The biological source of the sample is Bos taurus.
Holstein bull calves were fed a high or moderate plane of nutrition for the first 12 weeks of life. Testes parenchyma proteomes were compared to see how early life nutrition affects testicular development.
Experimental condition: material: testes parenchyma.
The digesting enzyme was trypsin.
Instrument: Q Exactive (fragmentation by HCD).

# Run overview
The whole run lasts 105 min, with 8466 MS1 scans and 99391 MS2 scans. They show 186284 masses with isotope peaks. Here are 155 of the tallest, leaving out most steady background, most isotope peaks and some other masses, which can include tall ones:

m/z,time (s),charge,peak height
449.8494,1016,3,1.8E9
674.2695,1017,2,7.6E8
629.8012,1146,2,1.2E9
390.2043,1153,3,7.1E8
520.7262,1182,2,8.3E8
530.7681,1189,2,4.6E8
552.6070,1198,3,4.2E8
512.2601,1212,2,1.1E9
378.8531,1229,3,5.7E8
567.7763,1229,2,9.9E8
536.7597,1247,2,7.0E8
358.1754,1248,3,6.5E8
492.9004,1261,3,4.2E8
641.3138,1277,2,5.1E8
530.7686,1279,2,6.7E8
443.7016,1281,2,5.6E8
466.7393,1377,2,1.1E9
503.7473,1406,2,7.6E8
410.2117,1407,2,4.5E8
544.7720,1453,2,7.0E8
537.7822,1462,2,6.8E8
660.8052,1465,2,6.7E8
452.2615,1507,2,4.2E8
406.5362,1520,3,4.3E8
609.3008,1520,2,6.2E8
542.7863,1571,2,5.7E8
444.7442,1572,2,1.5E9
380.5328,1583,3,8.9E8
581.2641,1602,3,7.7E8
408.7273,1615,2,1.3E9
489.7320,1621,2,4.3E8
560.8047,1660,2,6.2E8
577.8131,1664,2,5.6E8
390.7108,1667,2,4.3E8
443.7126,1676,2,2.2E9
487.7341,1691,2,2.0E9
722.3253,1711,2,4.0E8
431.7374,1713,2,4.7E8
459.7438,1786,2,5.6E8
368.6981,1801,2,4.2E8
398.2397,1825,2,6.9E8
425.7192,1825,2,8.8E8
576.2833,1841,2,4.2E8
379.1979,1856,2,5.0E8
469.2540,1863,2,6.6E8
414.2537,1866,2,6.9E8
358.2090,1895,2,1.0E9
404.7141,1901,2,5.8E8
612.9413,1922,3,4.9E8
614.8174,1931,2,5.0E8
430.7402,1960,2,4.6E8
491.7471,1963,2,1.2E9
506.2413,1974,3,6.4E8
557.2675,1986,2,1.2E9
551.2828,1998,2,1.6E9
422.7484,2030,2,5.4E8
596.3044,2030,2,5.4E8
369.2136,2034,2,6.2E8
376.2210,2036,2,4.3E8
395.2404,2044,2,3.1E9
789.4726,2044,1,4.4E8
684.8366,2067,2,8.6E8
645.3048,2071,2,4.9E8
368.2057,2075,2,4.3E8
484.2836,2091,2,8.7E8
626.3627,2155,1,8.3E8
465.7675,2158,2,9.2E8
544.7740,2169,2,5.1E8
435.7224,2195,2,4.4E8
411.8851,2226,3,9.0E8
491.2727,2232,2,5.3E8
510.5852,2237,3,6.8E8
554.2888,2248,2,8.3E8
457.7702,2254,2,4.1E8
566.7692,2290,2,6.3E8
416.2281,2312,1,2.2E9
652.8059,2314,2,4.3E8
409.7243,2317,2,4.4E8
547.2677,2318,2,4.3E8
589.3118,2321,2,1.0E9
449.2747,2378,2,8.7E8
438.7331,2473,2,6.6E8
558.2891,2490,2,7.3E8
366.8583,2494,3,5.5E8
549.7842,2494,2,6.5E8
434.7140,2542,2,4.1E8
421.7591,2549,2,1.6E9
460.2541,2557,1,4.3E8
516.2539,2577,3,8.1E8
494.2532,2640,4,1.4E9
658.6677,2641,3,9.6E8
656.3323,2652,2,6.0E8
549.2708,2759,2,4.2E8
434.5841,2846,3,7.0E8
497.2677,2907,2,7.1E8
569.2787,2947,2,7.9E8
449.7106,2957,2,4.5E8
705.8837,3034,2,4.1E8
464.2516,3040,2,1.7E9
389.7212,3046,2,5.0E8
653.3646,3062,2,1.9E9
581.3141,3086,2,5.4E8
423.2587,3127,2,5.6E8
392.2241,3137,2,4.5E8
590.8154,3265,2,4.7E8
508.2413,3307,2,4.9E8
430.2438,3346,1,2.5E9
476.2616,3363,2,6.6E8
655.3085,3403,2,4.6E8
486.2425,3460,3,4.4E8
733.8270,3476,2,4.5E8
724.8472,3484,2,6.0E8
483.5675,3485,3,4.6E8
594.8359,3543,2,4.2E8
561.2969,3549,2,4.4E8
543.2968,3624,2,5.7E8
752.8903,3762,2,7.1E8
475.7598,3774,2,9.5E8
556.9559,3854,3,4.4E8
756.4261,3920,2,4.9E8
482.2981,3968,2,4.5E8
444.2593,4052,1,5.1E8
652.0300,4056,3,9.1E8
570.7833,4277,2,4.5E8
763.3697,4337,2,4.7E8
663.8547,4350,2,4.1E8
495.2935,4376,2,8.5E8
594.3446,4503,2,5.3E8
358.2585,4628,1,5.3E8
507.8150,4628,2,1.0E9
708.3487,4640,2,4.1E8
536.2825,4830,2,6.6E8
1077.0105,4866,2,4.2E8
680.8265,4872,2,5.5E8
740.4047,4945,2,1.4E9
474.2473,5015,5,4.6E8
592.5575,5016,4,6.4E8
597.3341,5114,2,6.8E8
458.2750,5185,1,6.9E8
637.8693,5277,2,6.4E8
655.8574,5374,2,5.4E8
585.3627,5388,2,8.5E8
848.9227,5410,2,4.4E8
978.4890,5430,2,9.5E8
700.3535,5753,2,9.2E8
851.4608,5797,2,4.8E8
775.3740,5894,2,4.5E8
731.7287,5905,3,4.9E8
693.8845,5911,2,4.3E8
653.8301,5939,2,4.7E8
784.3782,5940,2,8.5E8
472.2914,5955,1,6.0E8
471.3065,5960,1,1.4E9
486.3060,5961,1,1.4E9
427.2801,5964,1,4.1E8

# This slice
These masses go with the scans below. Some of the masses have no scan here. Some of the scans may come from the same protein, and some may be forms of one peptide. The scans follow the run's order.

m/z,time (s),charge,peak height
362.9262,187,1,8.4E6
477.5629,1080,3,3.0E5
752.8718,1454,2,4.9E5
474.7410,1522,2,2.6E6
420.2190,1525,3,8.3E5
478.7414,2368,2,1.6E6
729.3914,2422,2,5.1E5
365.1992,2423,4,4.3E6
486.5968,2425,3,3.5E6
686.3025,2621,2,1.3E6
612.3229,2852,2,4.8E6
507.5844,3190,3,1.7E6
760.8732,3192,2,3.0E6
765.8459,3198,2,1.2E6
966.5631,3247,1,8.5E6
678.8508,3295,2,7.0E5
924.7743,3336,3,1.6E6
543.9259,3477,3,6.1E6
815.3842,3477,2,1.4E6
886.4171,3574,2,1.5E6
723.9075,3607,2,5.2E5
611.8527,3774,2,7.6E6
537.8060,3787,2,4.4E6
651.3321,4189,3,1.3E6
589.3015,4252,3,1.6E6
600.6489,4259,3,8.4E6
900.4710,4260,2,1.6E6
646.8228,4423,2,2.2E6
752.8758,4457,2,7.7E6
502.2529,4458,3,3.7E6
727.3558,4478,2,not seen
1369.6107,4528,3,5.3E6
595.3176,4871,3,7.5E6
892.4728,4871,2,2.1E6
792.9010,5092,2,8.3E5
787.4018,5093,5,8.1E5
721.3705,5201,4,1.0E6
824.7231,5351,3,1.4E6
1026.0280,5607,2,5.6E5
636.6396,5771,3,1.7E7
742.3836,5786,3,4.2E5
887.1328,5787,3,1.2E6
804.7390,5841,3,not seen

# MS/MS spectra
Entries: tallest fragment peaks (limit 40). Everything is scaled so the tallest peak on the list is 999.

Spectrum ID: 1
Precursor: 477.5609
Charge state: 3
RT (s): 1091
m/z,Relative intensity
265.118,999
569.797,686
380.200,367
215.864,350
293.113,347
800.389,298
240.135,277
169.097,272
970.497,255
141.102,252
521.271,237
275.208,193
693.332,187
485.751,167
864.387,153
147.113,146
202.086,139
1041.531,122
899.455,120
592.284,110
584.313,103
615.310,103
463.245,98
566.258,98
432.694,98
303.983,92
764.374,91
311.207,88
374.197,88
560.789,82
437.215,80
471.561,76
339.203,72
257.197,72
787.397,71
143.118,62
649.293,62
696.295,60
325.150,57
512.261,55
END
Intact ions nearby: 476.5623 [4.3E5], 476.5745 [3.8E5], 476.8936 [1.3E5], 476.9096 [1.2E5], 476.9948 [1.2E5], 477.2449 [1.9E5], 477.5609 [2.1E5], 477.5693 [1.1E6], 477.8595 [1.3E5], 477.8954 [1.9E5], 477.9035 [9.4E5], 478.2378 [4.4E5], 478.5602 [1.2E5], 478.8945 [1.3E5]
Rank 1: HGLEETATEC(cam)KR (probable)
Protein: Estradiol 17-beta-dehydrogenase 11 (HSD17B11, Q2KIS5)
Peak annotations:
463.245  y(3)
592.284  y(4)
693.332  y(5)
764.374  y(6)
437.215  b(4)
566.258  b(5)
649.293  b(6)-18
325.150  b(6)-18^2+
471.561  p-18^3+

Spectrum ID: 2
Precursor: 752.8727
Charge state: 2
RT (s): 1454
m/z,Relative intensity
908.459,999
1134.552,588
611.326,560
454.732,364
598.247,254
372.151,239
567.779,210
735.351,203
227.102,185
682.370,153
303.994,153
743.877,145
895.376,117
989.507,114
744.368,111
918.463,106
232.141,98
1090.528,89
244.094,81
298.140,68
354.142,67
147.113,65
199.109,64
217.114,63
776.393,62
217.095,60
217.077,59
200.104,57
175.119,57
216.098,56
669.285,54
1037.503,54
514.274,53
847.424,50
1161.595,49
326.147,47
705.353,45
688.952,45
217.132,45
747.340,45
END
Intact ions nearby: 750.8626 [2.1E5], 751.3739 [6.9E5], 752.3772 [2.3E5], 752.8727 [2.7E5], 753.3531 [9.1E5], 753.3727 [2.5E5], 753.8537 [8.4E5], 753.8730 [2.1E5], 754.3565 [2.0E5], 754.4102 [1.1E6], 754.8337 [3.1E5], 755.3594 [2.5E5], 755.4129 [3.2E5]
Rank 1: QSGAATAAAATETAQR (probable)
Protein: Ferrochelatase, mitochondrial (FECH, P22600)
Peak annotations:
175.119  y(1)
705.353  y(6)
776.393  y(7)
847.424  y(8)
918.463  y(9)
989.507  y(10)
1090.528  y(11)
1161.595  y(12)
216.098  b(2)
326.147  b(4)-18
743.877  p-18^2+
744.368  p-17^2+

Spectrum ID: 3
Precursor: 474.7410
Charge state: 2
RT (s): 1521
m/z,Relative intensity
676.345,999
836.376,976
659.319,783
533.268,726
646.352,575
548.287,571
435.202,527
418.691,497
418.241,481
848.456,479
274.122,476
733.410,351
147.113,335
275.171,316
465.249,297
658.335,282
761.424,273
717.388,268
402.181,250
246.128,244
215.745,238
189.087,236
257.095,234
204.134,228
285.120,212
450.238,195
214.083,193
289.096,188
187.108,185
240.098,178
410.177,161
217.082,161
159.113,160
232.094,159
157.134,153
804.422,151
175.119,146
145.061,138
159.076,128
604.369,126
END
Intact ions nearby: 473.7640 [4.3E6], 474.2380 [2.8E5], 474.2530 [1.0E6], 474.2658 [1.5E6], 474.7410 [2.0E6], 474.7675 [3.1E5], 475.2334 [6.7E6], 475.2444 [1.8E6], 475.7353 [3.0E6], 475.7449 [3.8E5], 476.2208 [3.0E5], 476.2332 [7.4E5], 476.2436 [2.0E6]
Rank 1: SGSALDGVSR (secure)
Protein: Solute carrier family 4 member 1 adaptor protein (SLC4A1AP, F1MR50)
Peak annotations:
175.119  y(1)
418.241  y(4)
533.268  y(5)
646.352  y(6)
717.388  y(7)
804.422  y(8)
145.061  b(2)
232.094  b(3)
214.083  b(3)-18
285.120  b(4)-18
Likely co-fragmented peptide: LC(cam)QLC(cam)AGK, 2+, precursor 475.23. Ions: y(1) 147.113, y(2) 204.134, b(2) 274.122, y(3) 275.171, b(3) 402.181, y(4) 435.202, y(5) 548.287, y(6) 676.345, y(7) 836.376

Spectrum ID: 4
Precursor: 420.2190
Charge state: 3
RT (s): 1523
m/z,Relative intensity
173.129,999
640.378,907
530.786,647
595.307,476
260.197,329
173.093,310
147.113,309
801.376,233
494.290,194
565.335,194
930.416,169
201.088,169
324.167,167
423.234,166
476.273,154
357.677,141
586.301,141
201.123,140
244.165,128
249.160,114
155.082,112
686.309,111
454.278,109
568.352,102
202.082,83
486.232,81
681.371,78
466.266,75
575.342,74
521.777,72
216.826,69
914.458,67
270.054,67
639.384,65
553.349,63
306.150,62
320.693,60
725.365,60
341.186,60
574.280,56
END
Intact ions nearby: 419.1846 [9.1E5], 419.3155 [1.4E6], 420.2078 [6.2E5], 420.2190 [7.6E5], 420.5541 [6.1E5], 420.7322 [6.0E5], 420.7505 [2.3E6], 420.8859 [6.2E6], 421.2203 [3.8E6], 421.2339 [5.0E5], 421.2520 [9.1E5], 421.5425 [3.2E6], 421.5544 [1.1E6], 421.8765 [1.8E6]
Rank 1: YLAETPGAATHK (uncertain)
Protein: KIAA1671 (KIAA1671, E1BC55), if the peptide is right
Peak annotations:
147.113  y(1)
681.371  y(7)
341.186  y(7)^2+
249.160  a(2)

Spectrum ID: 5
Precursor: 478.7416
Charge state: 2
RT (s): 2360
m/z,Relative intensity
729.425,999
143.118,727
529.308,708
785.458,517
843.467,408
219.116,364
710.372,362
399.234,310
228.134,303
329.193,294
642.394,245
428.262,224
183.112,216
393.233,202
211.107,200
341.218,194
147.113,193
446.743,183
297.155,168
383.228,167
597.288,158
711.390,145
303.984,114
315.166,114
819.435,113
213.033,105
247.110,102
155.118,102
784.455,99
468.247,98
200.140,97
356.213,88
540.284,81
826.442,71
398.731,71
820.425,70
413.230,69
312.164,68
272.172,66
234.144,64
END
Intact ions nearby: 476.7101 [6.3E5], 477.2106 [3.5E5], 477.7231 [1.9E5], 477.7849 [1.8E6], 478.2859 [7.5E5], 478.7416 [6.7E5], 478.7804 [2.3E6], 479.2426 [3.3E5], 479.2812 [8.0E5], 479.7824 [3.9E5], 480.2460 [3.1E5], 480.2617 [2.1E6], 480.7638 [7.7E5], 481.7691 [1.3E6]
Rank 1: M(ox)VLESFSK (secure)
Protein: Glutathione-dependent dehydroascorbate reductase (LOC785216, E1BJ08)
Peak annotations:
147.113  y(1)
234.144  y(2)
468.247  y(4)
597.288  y(5)
710.372  y(6)
247.110  b(2)
183.112  b(2)-64
219.116  a(2)
446.743  p-64^2+
Likely co-fragmented peptide: LNSLTVGPR, 2+, precursor 478.78. Ions: b(2) 228.134, y(2) 272.172, b(3) 315.166, y(3) 329.193, y(4) 428.262, y(5) 529.308, y(6) 642.394, y(7) 729.425, y(8) 843.467

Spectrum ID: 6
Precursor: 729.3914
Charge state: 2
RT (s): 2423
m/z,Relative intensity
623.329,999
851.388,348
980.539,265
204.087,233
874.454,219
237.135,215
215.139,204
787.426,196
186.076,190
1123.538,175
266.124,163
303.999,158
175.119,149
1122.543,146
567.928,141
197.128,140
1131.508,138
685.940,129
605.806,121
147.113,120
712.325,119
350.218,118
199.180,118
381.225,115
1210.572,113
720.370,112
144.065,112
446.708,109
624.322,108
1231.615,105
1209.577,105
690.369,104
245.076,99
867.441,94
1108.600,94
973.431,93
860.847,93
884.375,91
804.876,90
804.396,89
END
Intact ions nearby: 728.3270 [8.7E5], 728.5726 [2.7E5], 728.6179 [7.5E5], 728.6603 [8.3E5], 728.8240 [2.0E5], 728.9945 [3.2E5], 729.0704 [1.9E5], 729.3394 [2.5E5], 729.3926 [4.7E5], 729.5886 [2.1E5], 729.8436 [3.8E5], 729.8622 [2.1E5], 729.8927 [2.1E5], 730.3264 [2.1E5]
Rank 1: LLDELSPHTAPHK (probable)
Protein: Ferrochelatase, mitochondrial (FECH, P22600)
Peak annotations:
147.113  y(1)
381.225  y(3)
690.369  y(6)
787.426  y(7)
874.454  y(8)
1231.615  y(11)
199.180  a(2)

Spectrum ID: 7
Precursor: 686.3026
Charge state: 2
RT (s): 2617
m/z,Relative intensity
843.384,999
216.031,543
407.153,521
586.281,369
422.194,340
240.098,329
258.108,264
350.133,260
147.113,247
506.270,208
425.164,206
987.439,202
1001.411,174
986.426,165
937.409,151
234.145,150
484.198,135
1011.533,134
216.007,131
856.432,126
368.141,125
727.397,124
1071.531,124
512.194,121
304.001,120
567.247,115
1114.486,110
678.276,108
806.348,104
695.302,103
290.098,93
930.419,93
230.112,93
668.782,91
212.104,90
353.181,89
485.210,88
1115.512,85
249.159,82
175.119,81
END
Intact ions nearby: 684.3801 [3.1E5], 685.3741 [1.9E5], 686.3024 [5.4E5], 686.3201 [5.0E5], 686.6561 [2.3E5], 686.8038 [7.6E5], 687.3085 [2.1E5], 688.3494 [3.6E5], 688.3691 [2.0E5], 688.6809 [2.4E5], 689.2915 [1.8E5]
Rank 1: EQLSDMM(ox)M(ox)LNK (outside chance); EQLSDM(ox)MM(ox)LNK (outside chance); EQLSDM(ox)M(ox)MLNK (outside chance)
Protein: Ras GTPase-activating-like protein IQGAP1 (IQGAP1, A0A3Q1MIB0)
Peak annotations for the first candidate:
147.113  y(1)
1001.411  y(8)
1114.486  y(9)
258.108  b(2)
937.409  y(8)-64
240.098  b(2)-18
353.181  b(3)-18
230.112  a(2)

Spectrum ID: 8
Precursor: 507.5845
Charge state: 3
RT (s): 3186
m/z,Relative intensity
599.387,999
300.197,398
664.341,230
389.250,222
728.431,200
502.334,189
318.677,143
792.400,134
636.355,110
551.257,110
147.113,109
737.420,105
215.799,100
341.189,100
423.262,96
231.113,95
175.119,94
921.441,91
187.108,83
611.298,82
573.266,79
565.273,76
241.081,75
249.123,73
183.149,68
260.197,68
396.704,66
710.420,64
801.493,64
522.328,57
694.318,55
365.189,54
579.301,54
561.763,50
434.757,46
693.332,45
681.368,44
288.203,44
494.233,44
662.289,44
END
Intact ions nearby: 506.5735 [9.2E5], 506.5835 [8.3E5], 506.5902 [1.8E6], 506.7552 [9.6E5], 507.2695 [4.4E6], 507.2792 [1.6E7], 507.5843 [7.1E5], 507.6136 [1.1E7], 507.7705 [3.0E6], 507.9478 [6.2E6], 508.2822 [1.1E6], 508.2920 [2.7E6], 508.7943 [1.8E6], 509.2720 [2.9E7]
Rank 1: DAIVAELDREM(ox)SR (probable)
Protein: Coatomer subunit epsilon (COPE, Q28104)
Peak annotations:
175.119  y(1)
694.318  y(5)
561.763  y(9)^2+
611.298  y(10)^2+
579.301  y(10)-64^2+
Likely co-fragmented peptide: VQHEGLQEPLTLR, 3+, precursor 507.28. Ions: y(2) 288.203, y(3) 389.250, b(4) 494.233, y(4) 502.334, b(5) 551.257, y(5) 599.387, b(6) 664.341, y(6) 728.431, b(7) 792.400, b(8) 921.441

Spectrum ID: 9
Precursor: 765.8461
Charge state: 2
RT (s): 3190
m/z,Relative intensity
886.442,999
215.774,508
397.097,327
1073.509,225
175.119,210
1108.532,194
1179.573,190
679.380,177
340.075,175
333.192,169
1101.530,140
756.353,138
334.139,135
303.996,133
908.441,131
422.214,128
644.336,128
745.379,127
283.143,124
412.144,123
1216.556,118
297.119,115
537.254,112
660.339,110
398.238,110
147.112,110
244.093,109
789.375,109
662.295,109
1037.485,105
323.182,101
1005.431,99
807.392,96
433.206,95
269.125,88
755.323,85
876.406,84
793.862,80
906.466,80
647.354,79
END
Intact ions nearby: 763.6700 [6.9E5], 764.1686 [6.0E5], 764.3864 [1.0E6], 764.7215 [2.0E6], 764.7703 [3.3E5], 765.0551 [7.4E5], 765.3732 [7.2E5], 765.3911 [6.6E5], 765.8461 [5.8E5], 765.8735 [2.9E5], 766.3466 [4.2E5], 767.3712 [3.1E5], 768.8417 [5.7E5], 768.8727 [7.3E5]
Rank 1: EGGADSQPEWALDR (secure)
Protein: Transmembrane prolyl 4-hydroxylase (P4HTM, F1N3W9)
Peak annotations:
175.119  y(1)
660.339  y(5)
886.442  y(7)
1101.530  y(9)
1216.556  y(10)
244.093  b(3)
297.119  b(4)-18
412.144  b(5)-18

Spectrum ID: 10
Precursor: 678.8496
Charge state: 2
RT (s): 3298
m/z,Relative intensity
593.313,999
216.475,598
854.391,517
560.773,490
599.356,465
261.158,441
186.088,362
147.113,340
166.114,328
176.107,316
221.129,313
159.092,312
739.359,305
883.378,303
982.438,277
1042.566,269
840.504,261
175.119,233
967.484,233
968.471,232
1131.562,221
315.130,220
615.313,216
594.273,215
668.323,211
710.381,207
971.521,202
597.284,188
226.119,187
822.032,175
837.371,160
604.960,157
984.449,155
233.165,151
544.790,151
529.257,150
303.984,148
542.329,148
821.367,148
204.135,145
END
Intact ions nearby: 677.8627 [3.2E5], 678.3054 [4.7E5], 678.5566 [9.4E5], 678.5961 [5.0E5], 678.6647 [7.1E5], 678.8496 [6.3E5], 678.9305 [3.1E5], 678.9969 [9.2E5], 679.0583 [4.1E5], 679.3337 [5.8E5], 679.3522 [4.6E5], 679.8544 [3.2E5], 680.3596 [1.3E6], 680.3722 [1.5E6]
Rank 1: NAEAMLQGPGLAGK (secure)
Protein: Protein flightless-1 homolog (FLII, A0AAA9TC31)
Peak annotations:
147.113  y(1)
204.135  y(2)
542.329  y(6)
599.356  y(7)
840.504  y(9)
971.521  y(10)
1042.566  y(11)
186.088  b(2)
315.130  b(3)
710.381  y(8)-17
Likely co-fragmented peptide: VDQSLHTNTALDAASEYAK, 3+, precursor 678.66. Ions: y(5) 597.284, y(6) 668.323, y(7) 739.359, y(8) 854.391

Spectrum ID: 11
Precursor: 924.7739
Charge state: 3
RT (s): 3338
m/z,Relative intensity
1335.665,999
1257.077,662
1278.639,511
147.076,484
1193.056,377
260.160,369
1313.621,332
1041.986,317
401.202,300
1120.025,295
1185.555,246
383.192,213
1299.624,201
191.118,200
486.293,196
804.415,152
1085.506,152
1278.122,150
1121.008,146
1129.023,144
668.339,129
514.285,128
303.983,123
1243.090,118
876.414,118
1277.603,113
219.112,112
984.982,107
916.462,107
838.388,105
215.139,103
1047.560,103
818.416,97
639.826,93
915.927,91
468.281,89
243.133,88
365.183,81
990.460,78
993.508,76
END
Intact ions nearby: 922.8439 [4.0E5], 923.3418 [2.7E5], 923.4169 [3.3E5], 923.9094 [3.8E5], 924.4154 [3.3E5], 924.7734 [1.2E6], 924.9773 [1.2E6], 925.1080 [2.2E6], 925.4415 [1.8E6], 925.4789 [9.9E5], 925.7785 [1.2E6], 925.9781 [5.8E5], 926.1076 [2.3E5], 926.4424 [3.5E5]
Rank 1: AFSEVPDRAPDGRPEETLDSSQQLQ (probable)
Protein: Transmembrane protein 119 (TMEM119, A0ABI0P505)
Peak annotations:
147.076  y(1)
260.160  y(2)
1277.603  y(11)
1120.025  y(20)^2+
219.112  b(2)
1185.555  b(11)
1041.986  b(19)^2+
1085.506  b(20)^2+
1129.023  b(21)^2+
1193.056  b(22)^2+
1257.077  b(23)^2+
1313.621  b(24)^2+
243.133  y(2)-17
191.118  a(2)
215.139  TL internal

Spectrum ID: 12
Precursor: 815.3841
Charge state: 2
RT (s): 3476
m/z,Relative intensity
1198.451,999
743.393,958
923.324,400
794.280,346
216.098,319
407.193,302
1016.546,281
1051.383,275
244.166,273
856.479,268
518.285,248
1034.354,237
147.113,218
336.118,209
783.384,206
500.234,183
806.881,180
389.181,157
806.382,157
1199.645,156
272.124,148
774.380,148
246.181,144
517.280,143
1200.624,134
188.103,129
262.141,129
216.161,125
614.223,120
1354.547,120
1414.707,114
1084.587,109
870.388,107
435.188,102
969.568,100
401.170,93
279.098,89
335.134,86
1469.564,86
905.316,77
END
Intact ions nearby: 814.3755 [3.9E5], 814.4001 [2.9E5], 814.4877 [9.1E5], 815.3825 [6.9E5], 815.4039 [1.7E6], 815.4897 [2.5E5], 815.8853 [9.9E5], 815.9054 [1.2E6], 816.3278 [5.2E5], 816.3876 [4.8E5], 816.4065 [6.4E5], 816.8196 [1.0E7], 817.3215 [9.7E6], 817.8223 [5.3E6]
Rank 1: EAM(ox)EHPYFYTVVK (probable)
Protein: Casein kinase II subunit alpha (CSNK2A1, P68399)
Peak annotations:
147.113  y(1)
246.181  y(2)
1016.546  y(8)
614.223  b(5)
783.384  p-64^2+
806.382  p-18^2+
806.881  p-17^2+
Likely co-fragmented peptide: NTSQDDLLPTSDVPK, 2+, precursor 815.40. Ions: b(2) 216.098, y(2) 244.166, y(7) 743.393, y(8) 856.479, y(9) 969.568, y(10) 1084.587, y(13) 1414.707

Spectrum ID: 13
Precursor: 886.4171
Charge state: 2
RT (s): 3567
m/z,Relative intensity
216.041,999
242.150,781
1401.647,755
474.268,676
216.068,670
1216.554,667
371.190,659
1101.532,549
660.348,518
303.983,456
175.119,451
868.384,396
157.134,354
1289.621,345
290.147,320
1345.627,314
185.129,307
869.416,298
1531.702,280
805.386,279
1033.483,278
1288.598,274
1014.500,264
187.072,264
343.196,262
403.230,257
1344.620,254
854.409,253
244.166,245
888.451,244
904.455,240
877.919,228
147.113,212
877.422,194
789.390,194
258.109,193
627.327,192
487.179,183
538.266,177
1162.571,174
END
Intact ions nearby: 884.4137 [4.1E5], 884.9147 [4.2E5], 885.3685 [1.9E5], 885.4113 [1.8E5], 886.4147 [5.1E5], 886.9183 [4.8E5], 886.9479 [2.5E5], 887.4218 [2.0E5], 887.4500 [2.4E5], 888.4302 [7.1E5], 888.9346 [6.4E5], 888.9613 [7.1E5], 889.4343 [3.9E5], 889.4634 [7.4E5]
Compared with scan 9, this peptide measures about 241.14 Da heavier. Recurring here: scan 9's y(1), y(5), y(9) and y(10).
Rank 1: LAGEGGADSQPEWALDR (secure)
Protein: Transmembrane prolyl 4-hydroxylase (P4HTM, F1N3W9)
Peak annotations:
175.119  y(1)
290.147  y(2)
403.230  y(3)
474.268  y(4)
660.348  y(5)
789.390  y(6)
1014.500  y(8)
1101.532  y(9)
1216.554  y(10)
1344.620  y(12)
1401.647  y(13)
185.129  b(2)
242.150  b(3)
371.190  b(4)
869.416  y(7)-17
538.266  b(7)-18
868.384  b(10)-18
157.134  a(2)
343.196  a(4)
187.072  GE internal
258.109  AGE internal
1345.627  y(12) isotope

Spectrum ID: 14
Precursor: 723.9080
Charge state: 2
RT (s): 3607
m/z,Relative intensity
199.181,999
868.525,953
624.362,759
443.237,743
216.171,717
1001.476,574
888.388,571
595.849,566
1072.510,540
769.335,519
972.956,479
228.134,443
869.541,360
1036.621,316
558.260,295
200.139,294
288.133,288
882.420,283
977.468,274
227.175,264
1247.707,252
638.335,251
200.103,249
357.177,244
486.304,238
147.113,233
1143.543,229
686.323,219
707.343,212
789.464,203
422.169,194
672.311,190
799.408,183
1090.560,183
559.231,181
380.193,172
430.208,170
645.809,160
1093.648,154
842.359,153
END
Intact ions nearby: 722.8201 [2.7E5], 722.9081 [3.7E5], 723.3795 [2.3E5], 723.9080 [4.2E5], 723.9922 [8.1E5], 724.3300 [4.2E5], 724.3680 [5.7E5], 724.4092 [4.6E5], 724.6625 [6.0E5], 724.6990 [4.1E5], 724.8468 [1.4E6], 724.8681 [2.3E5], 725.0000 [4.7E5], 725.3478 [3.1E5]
Rank 1: AQGPGPAPTLAPLTR (probable)
Protein: Transmembrane prolyl 4-hydroxylase (P4HTM, F1N3W9)
Peak annotations:
486.304  y(4)
868.525  y(8)
1036.621  y(10)
1093.648  y(11)
595.849  y(12)^2+
1247.707  y(13)
624.362  y(13)^2+
200.103  b(2)
Likely co-fragmented peptide: GTFAALSELHC(cam)DK, 2+, precursor 724.85. Ions: y(1) 147.113, y(3) 422.169, y(4) 559.231, y(5) 672.311, y(7) 888.388, y(8) 1001.476, y(9) 1072.510, y(10) 1143.543

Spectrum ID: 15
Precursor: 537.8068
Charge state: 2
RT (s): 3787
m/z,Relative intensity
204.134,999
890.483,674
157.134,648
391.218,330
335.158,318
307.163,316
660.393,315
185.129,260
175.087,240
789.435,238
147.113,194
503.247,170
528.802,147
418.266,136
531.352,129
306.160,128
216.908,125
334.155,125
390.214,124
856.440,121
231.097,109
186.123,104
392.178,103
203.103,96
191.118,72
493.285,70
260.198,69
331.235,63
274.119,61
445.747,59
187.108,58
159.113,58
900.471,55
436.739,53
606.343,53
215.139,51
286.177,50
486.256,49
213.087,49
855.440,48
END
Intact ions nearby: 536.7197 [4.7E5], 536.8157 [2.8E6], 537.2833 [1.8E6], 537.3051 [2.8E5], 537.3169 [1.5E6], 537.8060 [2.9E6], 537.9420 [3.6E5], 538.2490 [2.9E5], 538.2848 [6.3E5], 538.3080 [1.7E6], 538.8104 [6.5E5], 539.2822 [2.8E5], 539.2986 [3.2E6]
Rank 1: ALTEELSALK (secure)
Protein: Estradiol 17-beta-dehydrogenase 11 (HSD17B11, Q2KIS5)
Peak annotations:
147.113  y(1)
260.198  y(2)
331.235  y(3)
418.266  y(4)
531.352  y(5)
660.393  y(6)
789.435  y(7)
890.483  y(8)
445.747  y(8)^2+
185.129  b(2)
286.177  b(3)
436.739  y(8)-18^2+
493.285  y(9)-18^2+
157.134  a(2)
528.802  p-18^2+
203.103  TE-28 internal
213.087  TE-18 internal
215.139  LT internal
231.097  TE internal

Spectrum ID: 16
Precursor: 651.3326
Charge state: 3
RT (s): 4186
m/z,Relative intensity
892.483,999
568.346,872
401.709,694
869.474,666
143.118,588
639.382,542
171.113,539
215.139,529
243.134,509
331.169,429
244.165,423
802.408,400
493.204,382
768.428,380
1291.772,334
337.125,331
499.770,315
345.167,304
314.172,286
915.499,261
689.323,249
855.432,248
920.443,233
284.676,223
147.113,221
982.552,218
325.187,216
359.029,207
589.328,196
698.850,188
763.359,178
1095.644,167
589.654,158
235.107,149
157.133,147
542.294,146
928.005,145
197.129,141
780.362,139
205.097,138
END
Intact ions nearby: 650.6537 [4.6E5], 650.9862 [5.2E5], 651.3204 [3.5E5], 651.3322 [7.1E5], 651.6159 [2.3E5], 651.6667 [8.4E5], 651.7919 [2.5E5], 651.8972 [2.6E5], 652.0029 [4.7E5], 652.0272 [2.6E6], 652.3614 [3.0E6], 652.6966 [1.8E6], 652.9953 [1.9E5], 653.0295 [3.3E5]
Rank 1: LEALELNEC(cam)VDHAPTLK (probable)
Protein: Glutathione-dependent dehydroascorbate reductase (LOC785216, E1BJ08)
Peak annotations:
147.113  y(1)
698.850  y(12)^2+
855.432  y(15)^2+
243.134  b(2)
314.172  b(3)
325.187  y(6)-17^2+
215.139  a(2)
Likely co-fragmented peptide: VAPEEHPVLLTEAPLNPK, 3+, precursor 652.03. Ions: b(2) 171.113, y(2) 244.165, y(5) 568.346, y(6) 639.382, y(7) 768.428, y(8) 869.474, y(9) 982.552, y(10) 1095.644, y(12) 1291.772

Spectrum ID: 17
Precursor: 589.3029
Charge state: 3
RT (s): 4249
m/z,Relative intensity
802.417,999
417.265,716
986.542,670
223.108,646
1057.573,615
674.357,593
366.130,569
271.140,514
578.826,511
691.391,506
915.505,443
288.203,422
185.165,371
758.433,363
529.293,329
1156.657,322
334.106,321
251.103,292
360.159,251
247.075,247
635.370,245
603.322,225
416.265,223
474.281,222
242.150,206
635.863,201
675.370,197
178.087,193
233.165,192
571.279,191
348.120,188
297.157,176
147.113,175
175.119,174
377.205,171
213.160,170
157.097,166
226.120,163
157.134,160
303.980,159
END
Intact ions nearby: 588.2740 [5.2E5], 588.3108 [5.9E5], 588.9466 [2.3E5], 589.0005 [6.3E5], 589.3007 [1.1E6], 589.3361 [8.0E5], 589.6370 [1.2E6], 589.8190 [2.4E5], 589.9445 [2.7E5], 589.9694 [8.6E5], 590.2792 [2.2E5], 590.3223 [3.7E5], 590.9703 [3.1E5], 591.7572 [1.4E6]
Rank 1: YSDMIVAAIQAEK(cam)NR (favoured)
Protein: Histone H1.0 (H1-0, Q0IIJ2), if the peptide is right
Peak annotations:
175.119  y(1)
474.281  y(3)
603.322  y(4)
674.357  y(5)
802.417  y(6)
915.505  y(7)
986.542  y(8)
1057.573  y(9)
529.293  y(9)^2+
1156.657  y(10)
578.826  y(10)^2+
635.370  y(11)^2+
251.103  b(2)
366.130  b(3)
348.120  b(3)-18
223.108  a(2)
185.165  IV-28 internal
213.160  IV internal
242.150  IQ internal
247.075  DM internal
334.106  SDM internal
360.159  DMI internal

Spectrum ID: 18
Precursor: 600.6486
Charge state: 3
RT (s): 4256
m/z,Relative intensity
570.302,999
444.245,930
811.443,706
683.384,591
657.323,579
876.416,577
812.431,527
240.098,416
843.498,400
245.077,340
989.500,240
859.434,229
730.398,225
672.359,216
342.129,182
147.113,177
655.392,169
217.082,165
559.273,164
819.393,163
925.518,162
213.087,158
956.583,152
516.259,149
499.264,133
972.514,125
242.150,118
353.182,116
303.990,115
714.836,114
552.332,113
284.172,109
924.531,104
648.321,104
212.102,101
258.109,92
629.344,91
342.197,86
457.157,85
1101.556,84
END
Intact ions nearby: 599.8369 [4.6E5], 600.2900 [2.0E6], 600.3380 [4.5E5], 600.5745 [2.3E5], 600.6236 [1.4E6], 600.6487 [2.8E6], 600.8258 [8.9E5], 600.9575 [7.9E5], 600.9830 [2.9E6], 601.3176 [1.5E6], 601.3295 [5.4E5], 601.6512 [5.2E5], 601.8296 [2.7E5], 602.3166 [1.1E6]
Rank 1: NRDLAIQLGM(ox)LDPAEK (secure)
Protein: Peroxiredoxin-6 (PRDX6, O77834)
Peak annotations:
147.113  y(1)
444.245  y(4)
559.273  y(5)
672.359  y(6)
819.393  y(7)
876.416  y(8)
989.500  y(9)
499.264  b(4)
570.302  b(5)
683.384  b(6)
342.197  b(6)^2+
811.443  b(7)
924.531  b(8)
655.392  a(6)
213.087  DP internal
242.150  IQ internal
Likely co-fragmented peptide: EQLDPDELETITMHK, 3+, precursor 600.29. Ions: b(2) 258.109, y(2) 284.172, y(4) 516.259, y(5) 629.344, y(6) 730.398, y(7) 859.434, y(9) 1101.556

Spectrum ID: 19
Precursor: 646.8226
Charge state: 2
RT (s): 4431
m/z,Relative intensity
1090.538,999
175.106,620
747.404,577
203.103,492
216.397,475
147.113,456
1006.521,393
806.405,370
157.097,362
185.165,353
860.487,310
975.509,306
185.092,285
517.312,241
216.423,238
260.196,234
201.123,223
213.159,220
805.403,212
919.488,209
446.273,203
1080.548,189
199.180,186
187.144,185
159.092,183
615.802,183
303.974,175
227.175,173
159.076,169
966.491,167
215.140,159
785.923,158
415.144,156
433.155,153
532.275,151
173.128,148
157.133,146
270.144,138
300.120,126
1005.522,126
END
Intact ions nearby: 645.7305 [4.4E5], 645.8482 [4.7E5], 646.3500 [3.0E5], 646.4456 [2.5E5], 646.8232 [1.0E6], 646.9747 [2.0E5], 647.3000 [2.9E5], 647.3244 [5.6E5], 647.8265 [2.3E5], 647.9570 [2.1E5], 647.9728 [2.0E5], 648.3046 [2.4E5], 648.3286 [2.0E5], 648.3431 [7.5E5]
Rank 1: TTDDLTEAWLK (secure)
Protein: Glia maturation factor gamma (GMFG, Q56JZ9)
Peak annotations:
147.113  y(1)
260.196  y(2)
446.273  y(3)
517.312  y(4)
747.404  y(6)
860.487  y(7)
975.509  y(8)
1090.538  y(9)
203.103  b(2)
433.155  b(4)
185.092  b(2)-18
300.120  b(3)-18
415.144  b(4)-18
175.106  a(2)
187.144  LT-28 internal
215.140  LT internal
159.092  imm(W)

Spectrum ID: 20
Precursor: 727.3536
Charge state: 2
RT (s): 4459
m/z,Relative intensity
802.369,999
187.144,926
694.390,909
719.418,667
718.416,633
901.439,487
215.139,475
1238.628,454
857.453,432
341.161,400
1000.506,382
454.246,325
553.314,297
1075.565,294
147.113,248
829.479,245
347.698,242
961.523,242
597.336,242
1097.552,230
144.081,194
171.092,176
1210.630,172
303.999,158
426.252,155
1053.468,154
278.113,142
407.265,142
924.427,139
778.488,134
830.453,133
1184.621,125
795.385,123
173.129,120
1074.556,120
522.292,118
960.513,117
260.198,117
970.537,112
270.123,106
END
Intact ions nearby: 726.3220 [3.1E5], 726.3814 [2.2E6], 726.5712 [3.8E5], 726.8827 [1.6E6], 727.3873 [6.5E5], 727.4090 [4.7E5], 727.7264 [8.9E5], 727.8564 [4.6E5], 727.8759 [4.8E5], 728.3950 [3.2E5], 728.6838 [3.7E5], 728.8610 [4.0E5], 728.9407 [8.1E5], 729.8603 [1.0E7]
Rank 1: LSSLEEFMAANNK (probable)
Protein: Protein flightless-1 homolog (FLII, A0AAA9TC31)
Peak annotations:
147.113  y(1)
795.385  y(7)
924.427  y(8)
1053.468  y(9)
173.129  a(2)
Likely co-fragmented peptide: TLYNNQPVDFLK, 2+, precursor 726.38. Ions: b(2) 215.139, y(2) 260.198, y(3) 407.265, y(4) 522.292, y(6) 718.416, y(8) 960.513, y(9) 1074.556

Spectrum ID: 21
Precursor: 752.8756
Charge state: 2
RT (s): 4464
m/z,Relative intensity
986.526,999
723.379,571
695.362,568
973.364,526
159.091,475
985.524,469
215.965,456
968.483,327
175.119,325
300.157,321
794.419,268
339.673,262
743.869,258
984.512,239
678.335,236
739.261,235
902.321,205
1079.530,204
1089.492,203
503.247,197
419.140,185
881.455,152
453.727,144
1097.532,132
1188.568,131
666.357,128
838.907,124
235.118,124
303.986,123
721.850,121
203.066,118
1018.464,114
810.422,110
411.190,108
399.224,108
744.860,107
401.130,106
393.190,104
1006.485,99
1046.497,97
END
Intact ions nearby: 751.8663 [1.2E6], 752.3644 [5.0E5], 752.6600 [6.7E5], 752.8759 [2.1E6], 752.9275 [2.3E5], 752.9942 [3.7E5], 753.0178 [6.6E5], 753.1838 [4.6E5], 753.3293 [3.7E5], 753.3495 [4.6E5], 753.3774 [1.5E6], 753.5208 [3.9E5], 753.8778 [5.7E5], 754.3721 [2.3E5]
Rank 1: DAIVAELDREMSR (secure)
Protein: Coatomer subunit epsilon (COPE, Q28104)
Peak annotations:
175.119  y(1)
393.190  y(3)
678.335  y(5)
453.727  y(7)^2+
695.362  y(12)^2+
300.157  b(3)
399.224  b(4)
1018.464  y(8)-17
1089.492  y(9)-17
1188.568  y(10)-17
743.869  p-18^2+

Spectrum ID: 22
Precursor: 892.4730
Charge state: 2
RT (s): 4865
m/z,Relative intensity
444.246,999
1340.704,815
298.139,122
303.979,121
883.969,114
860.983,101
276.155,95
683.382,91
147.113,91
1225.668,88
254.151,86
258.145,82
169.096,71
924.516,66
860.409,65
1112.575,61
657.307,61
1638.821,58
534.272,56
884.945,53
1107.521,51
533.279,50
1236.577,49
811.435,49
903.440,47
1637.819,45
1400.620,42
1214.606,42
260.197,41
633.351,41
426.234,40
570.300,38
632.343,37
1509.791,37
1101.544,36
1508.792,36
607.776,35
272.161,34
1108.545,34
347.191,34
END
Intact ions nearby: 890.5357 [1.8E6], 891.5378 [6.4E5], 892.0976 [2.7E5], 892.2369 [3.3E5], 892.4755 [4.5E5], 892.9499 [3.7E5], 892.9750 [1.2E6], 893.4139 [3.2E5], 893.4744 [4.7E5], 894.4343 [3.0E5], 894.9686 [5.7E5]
Relative to scan 18, this peptide measures about 15.99 Da lighter. The peaks in common include that scan's b(5), b(6), b(7), b(8), y(1) and y(4). Shifted by that mass: that scan's y(8) to 860.409.
Rank 1: NRDLAIQLGMLDPAEK (secure)
Protein: Peroxiredoxin-6 (PRDX6, O77834)
Peak annotations:
147.113  y(1)
276.155  y(2)
347.191  y(3)
444.246  y(4)
860.409  y(8)
1101.544  y(10)
570.300  b(5)
683.382  b(6)
811.435  b(7)
924.516  b(8)
1112.575  b(10)
1225.668  b(11)
1340.704  b(12)
1508.792  b(14)
1637.819  b(15)
258.145  y(2)-18
426.234  y(4)-18
883.969  p-17^2+
169.096  PA internal
298.139  PAE internal
1509.791  b(14) isotope
1638.821  b(15) isotope

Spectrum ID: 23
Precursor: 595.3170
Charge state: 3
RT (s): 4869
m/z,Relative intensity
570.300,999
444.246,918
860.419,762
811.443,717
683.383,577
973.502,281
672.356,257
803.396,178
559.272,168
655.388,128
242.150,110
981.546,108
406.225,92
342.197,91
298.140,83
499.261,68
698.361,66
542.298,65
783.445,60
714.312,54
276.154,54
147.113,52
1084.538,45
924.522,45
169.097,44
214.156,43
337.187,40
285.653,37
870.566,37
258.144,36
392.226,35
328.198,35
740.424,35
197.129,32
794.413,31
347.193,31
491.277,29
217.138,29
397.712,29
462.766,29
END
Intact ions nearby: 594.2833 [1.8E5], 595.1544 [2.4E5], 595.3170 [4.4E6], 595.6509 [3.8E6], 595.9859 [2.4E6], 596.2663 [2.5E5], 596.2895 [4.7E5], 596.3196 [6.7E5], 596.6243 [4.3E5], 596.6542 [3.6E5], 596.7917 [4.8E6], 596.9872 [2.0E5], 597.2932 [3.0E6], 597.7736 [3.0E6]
Same neutral mass as scan 22, at another charge and at about the same time. Recurring here: scan 22's b(6), b(7), b(8), y(1), y(2), y(3), y(4) and y(8).
Rank 1: NRDLAIQLGMLDPAEK (secure)
Protein: Peroxiredoxin-6 (PRDX6, O77834)
Peak annotations:
147.113  y(1)
276.154  y(2)
347.193  y(3)
444.246  y(4)
559.272  y(5)
672.356  y(6)
803.396  y(7)
860.419  y(8)
973.502  y(9)
499.261  b(4)
570.300  b(5)
285.653  b(5)^2+
683.383  b(6)
342.197  b(6)^2+
811.443  b(7)
406.225  b(7)^2+
924.522  b(8)
462.766  b(8)^2+
981.546  b(9)
491.277  b(9)^2+
258.144  y(2)-18
1084.538  y(10)-17
794.413  b(7)-17
397.712  b(7)-17^2+
655.388  a(6)
783.445  a(7)
169.097  PA internal
214.156  IQ-28 internal
242.150  IQ internal
298.140  PAE internal

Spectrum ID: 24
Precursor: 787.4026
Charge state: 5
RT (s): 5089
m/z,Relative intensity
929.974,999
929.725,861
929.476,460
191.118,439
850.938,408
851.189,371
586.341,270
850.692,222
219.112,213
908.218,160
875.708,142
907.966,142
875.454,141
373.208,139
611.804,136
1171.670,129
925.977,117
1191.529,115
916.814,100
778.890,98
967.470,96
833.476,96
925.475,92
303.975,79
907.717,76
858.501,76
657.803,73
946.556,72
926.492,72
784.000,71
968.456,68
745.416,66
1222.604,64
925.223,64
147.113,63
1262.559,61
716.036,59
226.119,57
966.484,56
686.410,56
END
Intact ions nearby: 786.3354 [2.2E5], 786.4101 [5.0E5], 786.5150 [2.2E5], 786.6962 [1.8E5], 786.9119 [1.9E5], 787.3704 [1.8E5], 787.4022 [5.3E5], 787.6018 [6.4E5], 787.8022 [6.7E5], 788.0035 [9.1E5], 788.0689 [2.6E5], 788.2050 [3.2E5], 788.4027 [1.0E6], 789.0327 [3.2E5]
Rank 1: AFSEVPDRAPDGRPEETLDSSQQLQAHILAATQNLK (uncertain)
Protein: Transmembrane protein 119 (TMEM119, A0ABI0P505), if the peptide is right
Peak annotations:
147.113  y(1)
745.416  y(7)
373.208  y(7)^2+
858.501  y(8)
916.814  y(25)^3+
219.112  b(2)
191.118  a(2)
784.000  p-17^5+
Likely co-fragmented peptide: KIEEAMDGSETPQLFTVLPEK, 3+, precursor 788.07. Ions: y(6) 686.410, y(7) 833.476, y(8) 946.556, y(10) 1171.670

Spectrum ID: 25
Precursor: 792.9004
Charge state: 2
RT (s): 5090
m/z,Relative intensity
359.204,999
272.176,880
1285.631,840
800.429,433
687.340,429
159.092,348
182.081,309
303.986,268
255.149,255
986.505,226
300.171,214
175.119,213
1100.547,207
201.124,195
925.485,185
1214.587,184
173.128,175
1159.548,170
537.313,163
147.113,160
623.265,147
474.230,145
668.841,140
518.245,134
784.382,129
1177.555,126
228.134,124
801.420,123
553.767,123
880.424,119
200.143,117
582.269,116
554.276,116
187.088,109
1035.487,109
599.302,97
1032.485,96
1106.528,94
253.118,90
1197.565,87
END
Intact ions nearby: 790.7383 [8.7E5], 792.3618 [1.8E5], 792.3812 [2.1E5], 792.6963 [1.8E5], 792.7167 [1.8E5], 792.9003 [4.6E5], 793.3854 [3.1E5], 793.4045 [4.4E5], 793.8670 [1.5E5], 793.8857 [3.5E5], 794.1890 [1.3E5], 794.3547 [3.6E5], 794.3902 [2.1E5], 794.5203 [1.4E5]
Rank 1: WIANNWINVDPSR (secure)
Protein: Transmembrane prolyl 4-hydroxylase (P4HTM, F1N3W9)
Peak annotations:
175.119  y(1)
359.204  y(3)
474.230  y(4)
687.340  y(6)
800.429  y(7)
986.505  y(8)
1100.547  y(9)
1214.587  y(10)
1285.631  y(11)
300.171  b(2)
599.302  b(5)
1197.565  y(10)-17
582.269  b(5)-17
272.176  a(2)
784.382  p-17^2+
228.134  IN internal
159.092  imm(W)

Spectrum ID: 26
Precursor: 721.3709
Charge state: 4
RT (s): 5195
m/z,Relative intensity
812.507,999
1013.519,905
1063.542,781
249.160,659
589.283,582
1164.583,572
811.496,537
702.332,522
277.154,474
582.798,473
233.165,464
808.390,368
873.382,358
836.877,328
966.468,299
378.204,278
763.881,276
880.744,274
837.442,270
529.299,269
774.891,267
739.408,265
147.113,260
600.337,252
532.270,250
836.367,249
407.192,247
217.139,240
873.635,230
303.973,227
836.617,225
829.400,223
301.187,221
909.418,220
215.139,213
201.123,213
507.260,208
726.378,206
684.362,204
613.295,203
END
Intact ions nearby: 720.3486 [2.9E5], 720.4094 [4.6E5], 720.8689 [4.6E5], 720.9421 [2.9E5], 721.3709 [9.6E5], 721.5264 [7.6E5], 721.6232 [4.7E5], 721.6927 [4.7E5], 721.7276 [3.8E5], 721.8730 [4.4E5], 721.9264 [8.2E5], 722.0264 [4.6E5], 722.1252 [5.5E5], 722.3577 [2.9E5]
Rank 1: RVATPVDWKN(deam)GDSVMVLPTIPEEEAK (uncertain)
Protein: Peroxiredoxin-6 (PRDX6, O77834), if the peptide is right
Peak annotations:
147.113  y(1)
702.332  y(6)
1013.519  y(9)
507.260  y(9)^2+
739.408  b(7)
763.881  b(14)^2+
829.400  b(15)^2+
201.123  y(2)-17
1063.542  y(19)-18^2+

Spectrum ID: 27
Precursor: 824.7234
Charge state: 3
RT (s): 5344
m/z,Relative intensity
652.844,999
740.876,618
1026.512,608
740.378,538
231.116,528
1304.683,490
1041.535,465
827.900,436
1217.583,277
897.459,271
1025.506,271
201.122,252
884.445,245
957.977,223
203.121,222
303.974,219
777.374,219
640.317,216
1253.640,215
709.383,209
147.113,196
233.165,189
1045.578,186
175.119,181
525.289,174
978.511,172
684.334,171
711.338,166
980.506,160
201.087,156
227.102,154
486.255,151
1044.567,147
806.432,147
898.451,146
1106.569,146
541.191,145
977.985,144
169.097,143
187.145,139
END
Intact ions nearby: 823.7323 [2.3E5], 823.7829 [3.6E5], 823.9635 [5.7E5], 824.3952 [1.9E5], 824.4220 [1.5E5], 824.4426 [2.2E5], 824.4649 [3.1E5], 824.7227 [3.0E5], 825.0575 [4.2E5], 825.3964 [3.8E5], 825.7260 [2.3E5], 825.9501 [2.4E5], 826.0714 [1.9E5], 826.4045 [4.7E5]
Rank 1: AENNEFITWNDIQASVDHVNR (secure)
Protein: Ras GTPase-activating-like protein IQGAP1 (IQGAP1, A0A3Q1MIB0)
Peak annotations:
175.119  y(1)
525.289  y(4)
640.317  y(5)
897.459  y(8)
1025.506  y(9)
684.334  y(12)^2+
777.374  y(13)^2+
827.900  y(14)^2+
884.445  y(15)^2+
957.977  y(16)^2+
201.087  b(2)
541.191  b(5)-17

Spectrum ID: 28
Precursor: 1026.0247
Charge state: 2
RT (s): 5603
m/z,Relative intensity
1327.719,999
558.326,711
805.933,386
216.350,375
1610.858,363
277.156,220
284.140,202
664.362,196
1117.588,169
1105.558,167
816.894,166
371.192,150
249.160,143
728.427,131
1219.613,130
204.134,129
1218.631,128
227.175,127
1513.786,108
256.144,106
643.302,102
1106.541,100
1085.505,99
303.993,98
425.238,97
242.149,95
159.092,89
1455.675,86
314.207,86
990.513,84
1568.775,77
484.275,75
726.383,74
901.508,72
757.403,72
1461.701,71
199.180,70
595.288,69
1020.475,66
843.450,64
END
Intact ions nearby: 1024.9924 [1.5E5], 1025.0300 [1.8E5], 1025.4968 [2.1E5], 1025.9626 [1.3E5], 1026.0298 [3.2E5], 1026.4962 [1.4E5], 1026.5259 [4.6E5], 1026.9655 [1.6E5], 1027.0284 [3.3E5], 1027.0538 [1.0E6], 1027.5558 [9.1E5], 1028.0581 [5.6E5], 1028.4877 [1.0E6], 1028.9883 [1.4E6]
Rank 1: LYLNSNQLDFDGLPSGIGK (probable)
Protein: Protein flightless-1 homolog (FLII, A0AAA9TC31)
Peak annotations:
204.134  y(2)
558.326  y(6)
728.427  y(8)
843.450  y(9)
990.513  y(10)
1105.558  y(11)
1218.631  y(12)
277.156  b(2)
249.160  a(2)

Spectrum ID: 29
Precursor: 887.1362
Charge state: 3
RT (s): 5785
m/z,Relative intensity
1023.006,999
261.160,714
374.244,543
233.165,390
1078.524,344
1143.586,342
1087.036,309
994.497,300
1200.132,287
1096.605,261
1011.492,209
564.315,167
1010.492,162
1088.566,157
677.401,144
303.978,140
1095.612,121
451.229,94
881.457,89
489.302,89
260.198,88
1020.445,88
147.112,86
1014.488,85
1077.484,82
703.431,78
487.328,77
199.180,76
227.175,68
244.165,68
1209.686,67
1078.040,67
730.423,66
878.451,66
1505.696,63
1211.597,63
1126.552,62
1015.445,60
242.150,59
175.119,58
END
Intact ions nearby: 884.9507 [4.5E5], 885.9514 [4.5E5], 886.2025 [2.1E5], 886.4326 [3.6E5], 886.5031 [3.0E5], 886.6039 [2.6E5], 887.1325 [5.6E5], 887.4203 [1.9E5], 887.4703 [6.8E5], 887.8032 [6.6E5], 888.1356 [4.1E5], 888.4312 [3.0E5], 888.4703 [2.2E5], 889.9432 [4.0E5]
Rank 1: LFLLQGPEEDREAESELTITQLK (probable)
Protein: Solute carrier family 4 member 1 adaptor protein (SLC4A1AP, F1MR50)
Peak annotations:
147.112  y(1)
260.198  y(2)
489.302  y(4)
703.431  y(6)
881.457  y(15)^2+
994.497  y(17)^2+
1023.006  y(18)^2+
1087.036  y(19)^2+
1143.586  y(20)^2+
1200.132  y(21)^2+
261.160  b(2)
374.244  b(3)
487.328  b(4)
1014.488  y(18)-17^2+
1078.040  y(19)-18^2+
1078.524  y(19)-17^2+
233.165  a(2)
199.180  LL-28 internal
227.175  LL internal
242.150  LQ internal

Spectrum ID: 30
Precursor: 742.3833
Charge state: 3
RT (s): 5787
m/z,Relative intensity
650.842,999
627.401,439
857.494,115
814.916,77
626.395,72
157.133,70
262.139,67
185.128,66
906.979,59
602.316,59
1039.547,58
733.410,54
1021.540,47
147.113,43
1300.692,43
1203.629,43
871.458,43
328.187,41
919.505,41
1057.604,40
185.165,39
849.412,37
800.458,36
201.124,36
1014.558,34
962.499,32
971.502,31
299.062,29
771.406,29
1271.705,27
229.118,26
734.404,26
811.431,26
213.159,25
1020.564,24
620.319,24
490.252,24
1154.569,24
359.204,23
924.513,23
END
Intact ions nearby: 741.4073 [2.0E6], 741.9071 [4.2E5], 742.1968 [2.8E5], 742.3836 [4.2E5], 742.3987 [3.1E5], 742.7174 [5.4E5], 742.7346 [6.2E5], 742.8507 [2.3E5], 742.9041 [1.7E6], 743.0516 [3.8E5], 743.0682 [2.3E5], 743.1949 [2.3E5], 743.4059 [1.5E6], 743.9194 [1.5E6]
Rank 1: KVDDFPFIDQTSVLDSSALK (probable)
Protein: KIAA1671 (KIAA1671, E1BC55)
Peak annotations:
147.113  y(1)
620.319  y(6)
733.410  y(7)
919.505  y(9)
1020.564  y(10)
849.412  b(7)
962.499  b(8)
201.124  y(4)-17^2+
602.316  y(6)-18

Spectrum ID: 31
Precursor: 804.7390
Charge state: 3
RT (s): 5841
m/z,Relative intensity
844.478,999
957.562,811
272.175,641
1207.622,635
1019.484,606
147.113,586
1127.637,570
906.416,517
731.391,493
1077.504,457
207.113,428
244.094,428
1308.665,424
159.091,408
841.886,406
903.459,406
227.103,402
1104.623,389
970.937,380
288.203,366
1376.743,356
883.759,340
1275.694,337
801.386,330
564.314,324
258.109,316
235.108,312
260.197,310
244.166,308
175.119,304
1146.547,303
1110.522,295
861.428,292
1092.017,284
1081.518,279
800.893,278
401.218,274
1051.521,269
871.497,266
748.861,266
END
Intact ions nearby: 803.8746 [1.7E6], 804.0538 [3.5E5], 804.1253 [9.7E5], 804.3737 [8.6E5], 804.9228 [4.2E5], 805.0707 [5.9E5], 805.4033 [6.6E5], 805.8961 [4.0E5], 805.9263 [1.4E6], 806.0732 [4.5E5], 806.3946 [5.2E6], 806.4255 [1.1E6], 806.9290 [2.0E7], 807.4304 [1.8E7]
Rank 1: not identified

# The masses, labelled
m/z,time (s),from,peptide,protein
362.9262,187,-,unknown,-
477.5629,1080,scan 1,HGLEETATEC(cam)KR,HSD17B11
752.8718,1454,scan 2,QSGAATAAAATETAQR,FECH
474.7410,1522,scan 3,SGSALDGVSR,SLC4A1AP
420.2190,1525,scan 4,YLAETPGAATHK (uncertain),"KIAA1671 (E1BC55), if the peptide is right"
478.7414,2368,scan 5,M(ox)VLESFSK,Glutathione-dependent dehydroascorbate reductase (E1BJ08)
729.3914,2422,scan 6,LLDELSPHTAPHK,FECH
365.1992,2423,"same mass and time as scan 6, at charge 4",LLDELSPHTAPHK,FECH
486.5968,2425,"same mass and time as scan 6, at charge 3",LLDELSPHTAPHK,FECH
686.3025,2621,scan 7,EQLSDMM(ox)M(ox)LNK (site uncertain),IQGAP1
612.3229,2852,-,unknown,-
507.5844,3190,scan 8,DAIVAELDREM(ox)SR,COPE
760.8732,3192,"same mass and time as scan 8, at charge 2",DAIVAELDREM(ox)SR,COPE
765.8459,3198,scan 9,EGGADSQPEWALDR,P4HTM
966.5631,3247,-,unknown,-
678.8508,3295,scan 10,NAEAMLQGPGLAGK,FLII
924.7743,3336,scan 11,AFSEVPDRAPDGRPEETLDSSQQLQ,TMEM119
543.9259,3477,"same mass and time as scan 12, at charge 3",EAM(ox)EHPYFYTVVK,CSNK2A1
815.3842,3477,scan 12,EAM(ox)EHPYFYTVVK,CSNK2A1
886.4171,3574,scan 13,LAGEGGADSQPEWALDR,P4HTM
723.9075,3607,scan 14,AQGPGPAPTLAPLTR,P4HTM
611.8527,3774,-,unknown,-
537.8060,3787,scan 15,ALTEELSALK,HSD17B11
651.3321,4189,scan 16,LEALELNEC(cam)VDHAPTLK,Glutathione-dependent dehydroascorbate reductase (E1BJ08)
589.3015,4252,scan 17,YSDMIVAAIQAEK(cam)NR (uncertain),"H1-0, if the peptide is right"
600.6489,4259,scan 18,NRDLAIQLGM(ox)LDPAEK,PRDX6
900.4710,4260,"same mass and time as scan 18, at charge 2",NRDLAIQLGM(ox)LDPAEK,PRDX6
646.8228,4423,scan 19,TTDDLTEAWLK,GMFG
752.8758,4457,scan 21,DAIVAELDREMSR,COPE
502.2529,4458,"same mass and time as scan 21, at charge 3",DAIVAELDREMSR,COPE
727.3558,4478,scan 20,LSSLEEFMAANNK,FLII
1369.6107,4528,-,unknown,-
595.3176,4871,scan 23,NRDLAIQLGMLDPAEK,PRDX6
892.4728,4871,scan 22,NRDLAIQLGMLDPAEK,PRDX6
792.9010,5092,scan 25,WIANNWINVDPSR,P4HTM
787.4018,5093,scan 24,AFSEVPDRAPDGRPEETLDSSQQLQAHILAATQNLK (uncertain),"TMEM119, if the peptide is right"
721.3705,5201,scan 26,RVATPVDWKN(deam)GDSVMVLPTIPEEEAK (uncertain),"PRDX6, if the peptide is right"
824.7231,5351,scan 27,AENNEFITWNDIQASVDHVNR,IQGAP1
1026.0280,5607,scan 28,LYLNSNQLDFDGLPSGIGK,FLII
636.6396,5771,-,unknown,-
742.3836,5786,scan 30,KVDDFPFIDQTSVLDSSALK,KIAA1671 (E1BC55)
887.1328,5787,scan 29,LFLLQGPEEDREAESELTITQLK,SLC4A1AP
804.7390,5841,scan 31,unknown,-

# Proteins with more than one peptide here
- Scans 1 and 15: 2 peptides of Estradiol 17-beta-dehydrogenase 11 (HSD17B11, Q2KIS5). These scans cover residues 87-98 and 214-223 of its 316 residues.
- Scans 2 and 6: 2 peptides of Ferrochelatase, mitochondrial (FECH, P22600). These scans cover residues 30-45 and 139-151 of its 416 residues.
- Scans 3 and 29: 2 peptides of Solute carrier family 4 member 1 adaptor protein (SLC4A1AP, F1MR50). These scans cover residues 216-238 and 490-499 of its 741 residues.
- Scans 5 and 16: 2 peptides of Glutathione-dependent dehydroascorbate reductase (LOC785216, E1BJ08). These scans cover residues 446-453 and 515-531 of its 572 residues.
- Scans 7 and 27: 2 peptides of Ras GTPase-activating-like protein IQGAP1 (IQGAP1, A0A3Q1MIB0). These scans cover residues 510-530 and 943-953 of its 1657 residues.
- Scans 9, 13, 14 and 25: 4 peptides of Transmembrane prolyl 4-hydroxylase (P4HTM, F1N3W9). These scans cover residues 91-105, 444-456 and 469-485 of its 494 residues.
- Scans 10, 20 and 28: 3 peptides of Protein flightless-1 homolog (FLII, A0AAA9TC31). These scans cover residues 243-274 and 794-807 of its 1213 residues.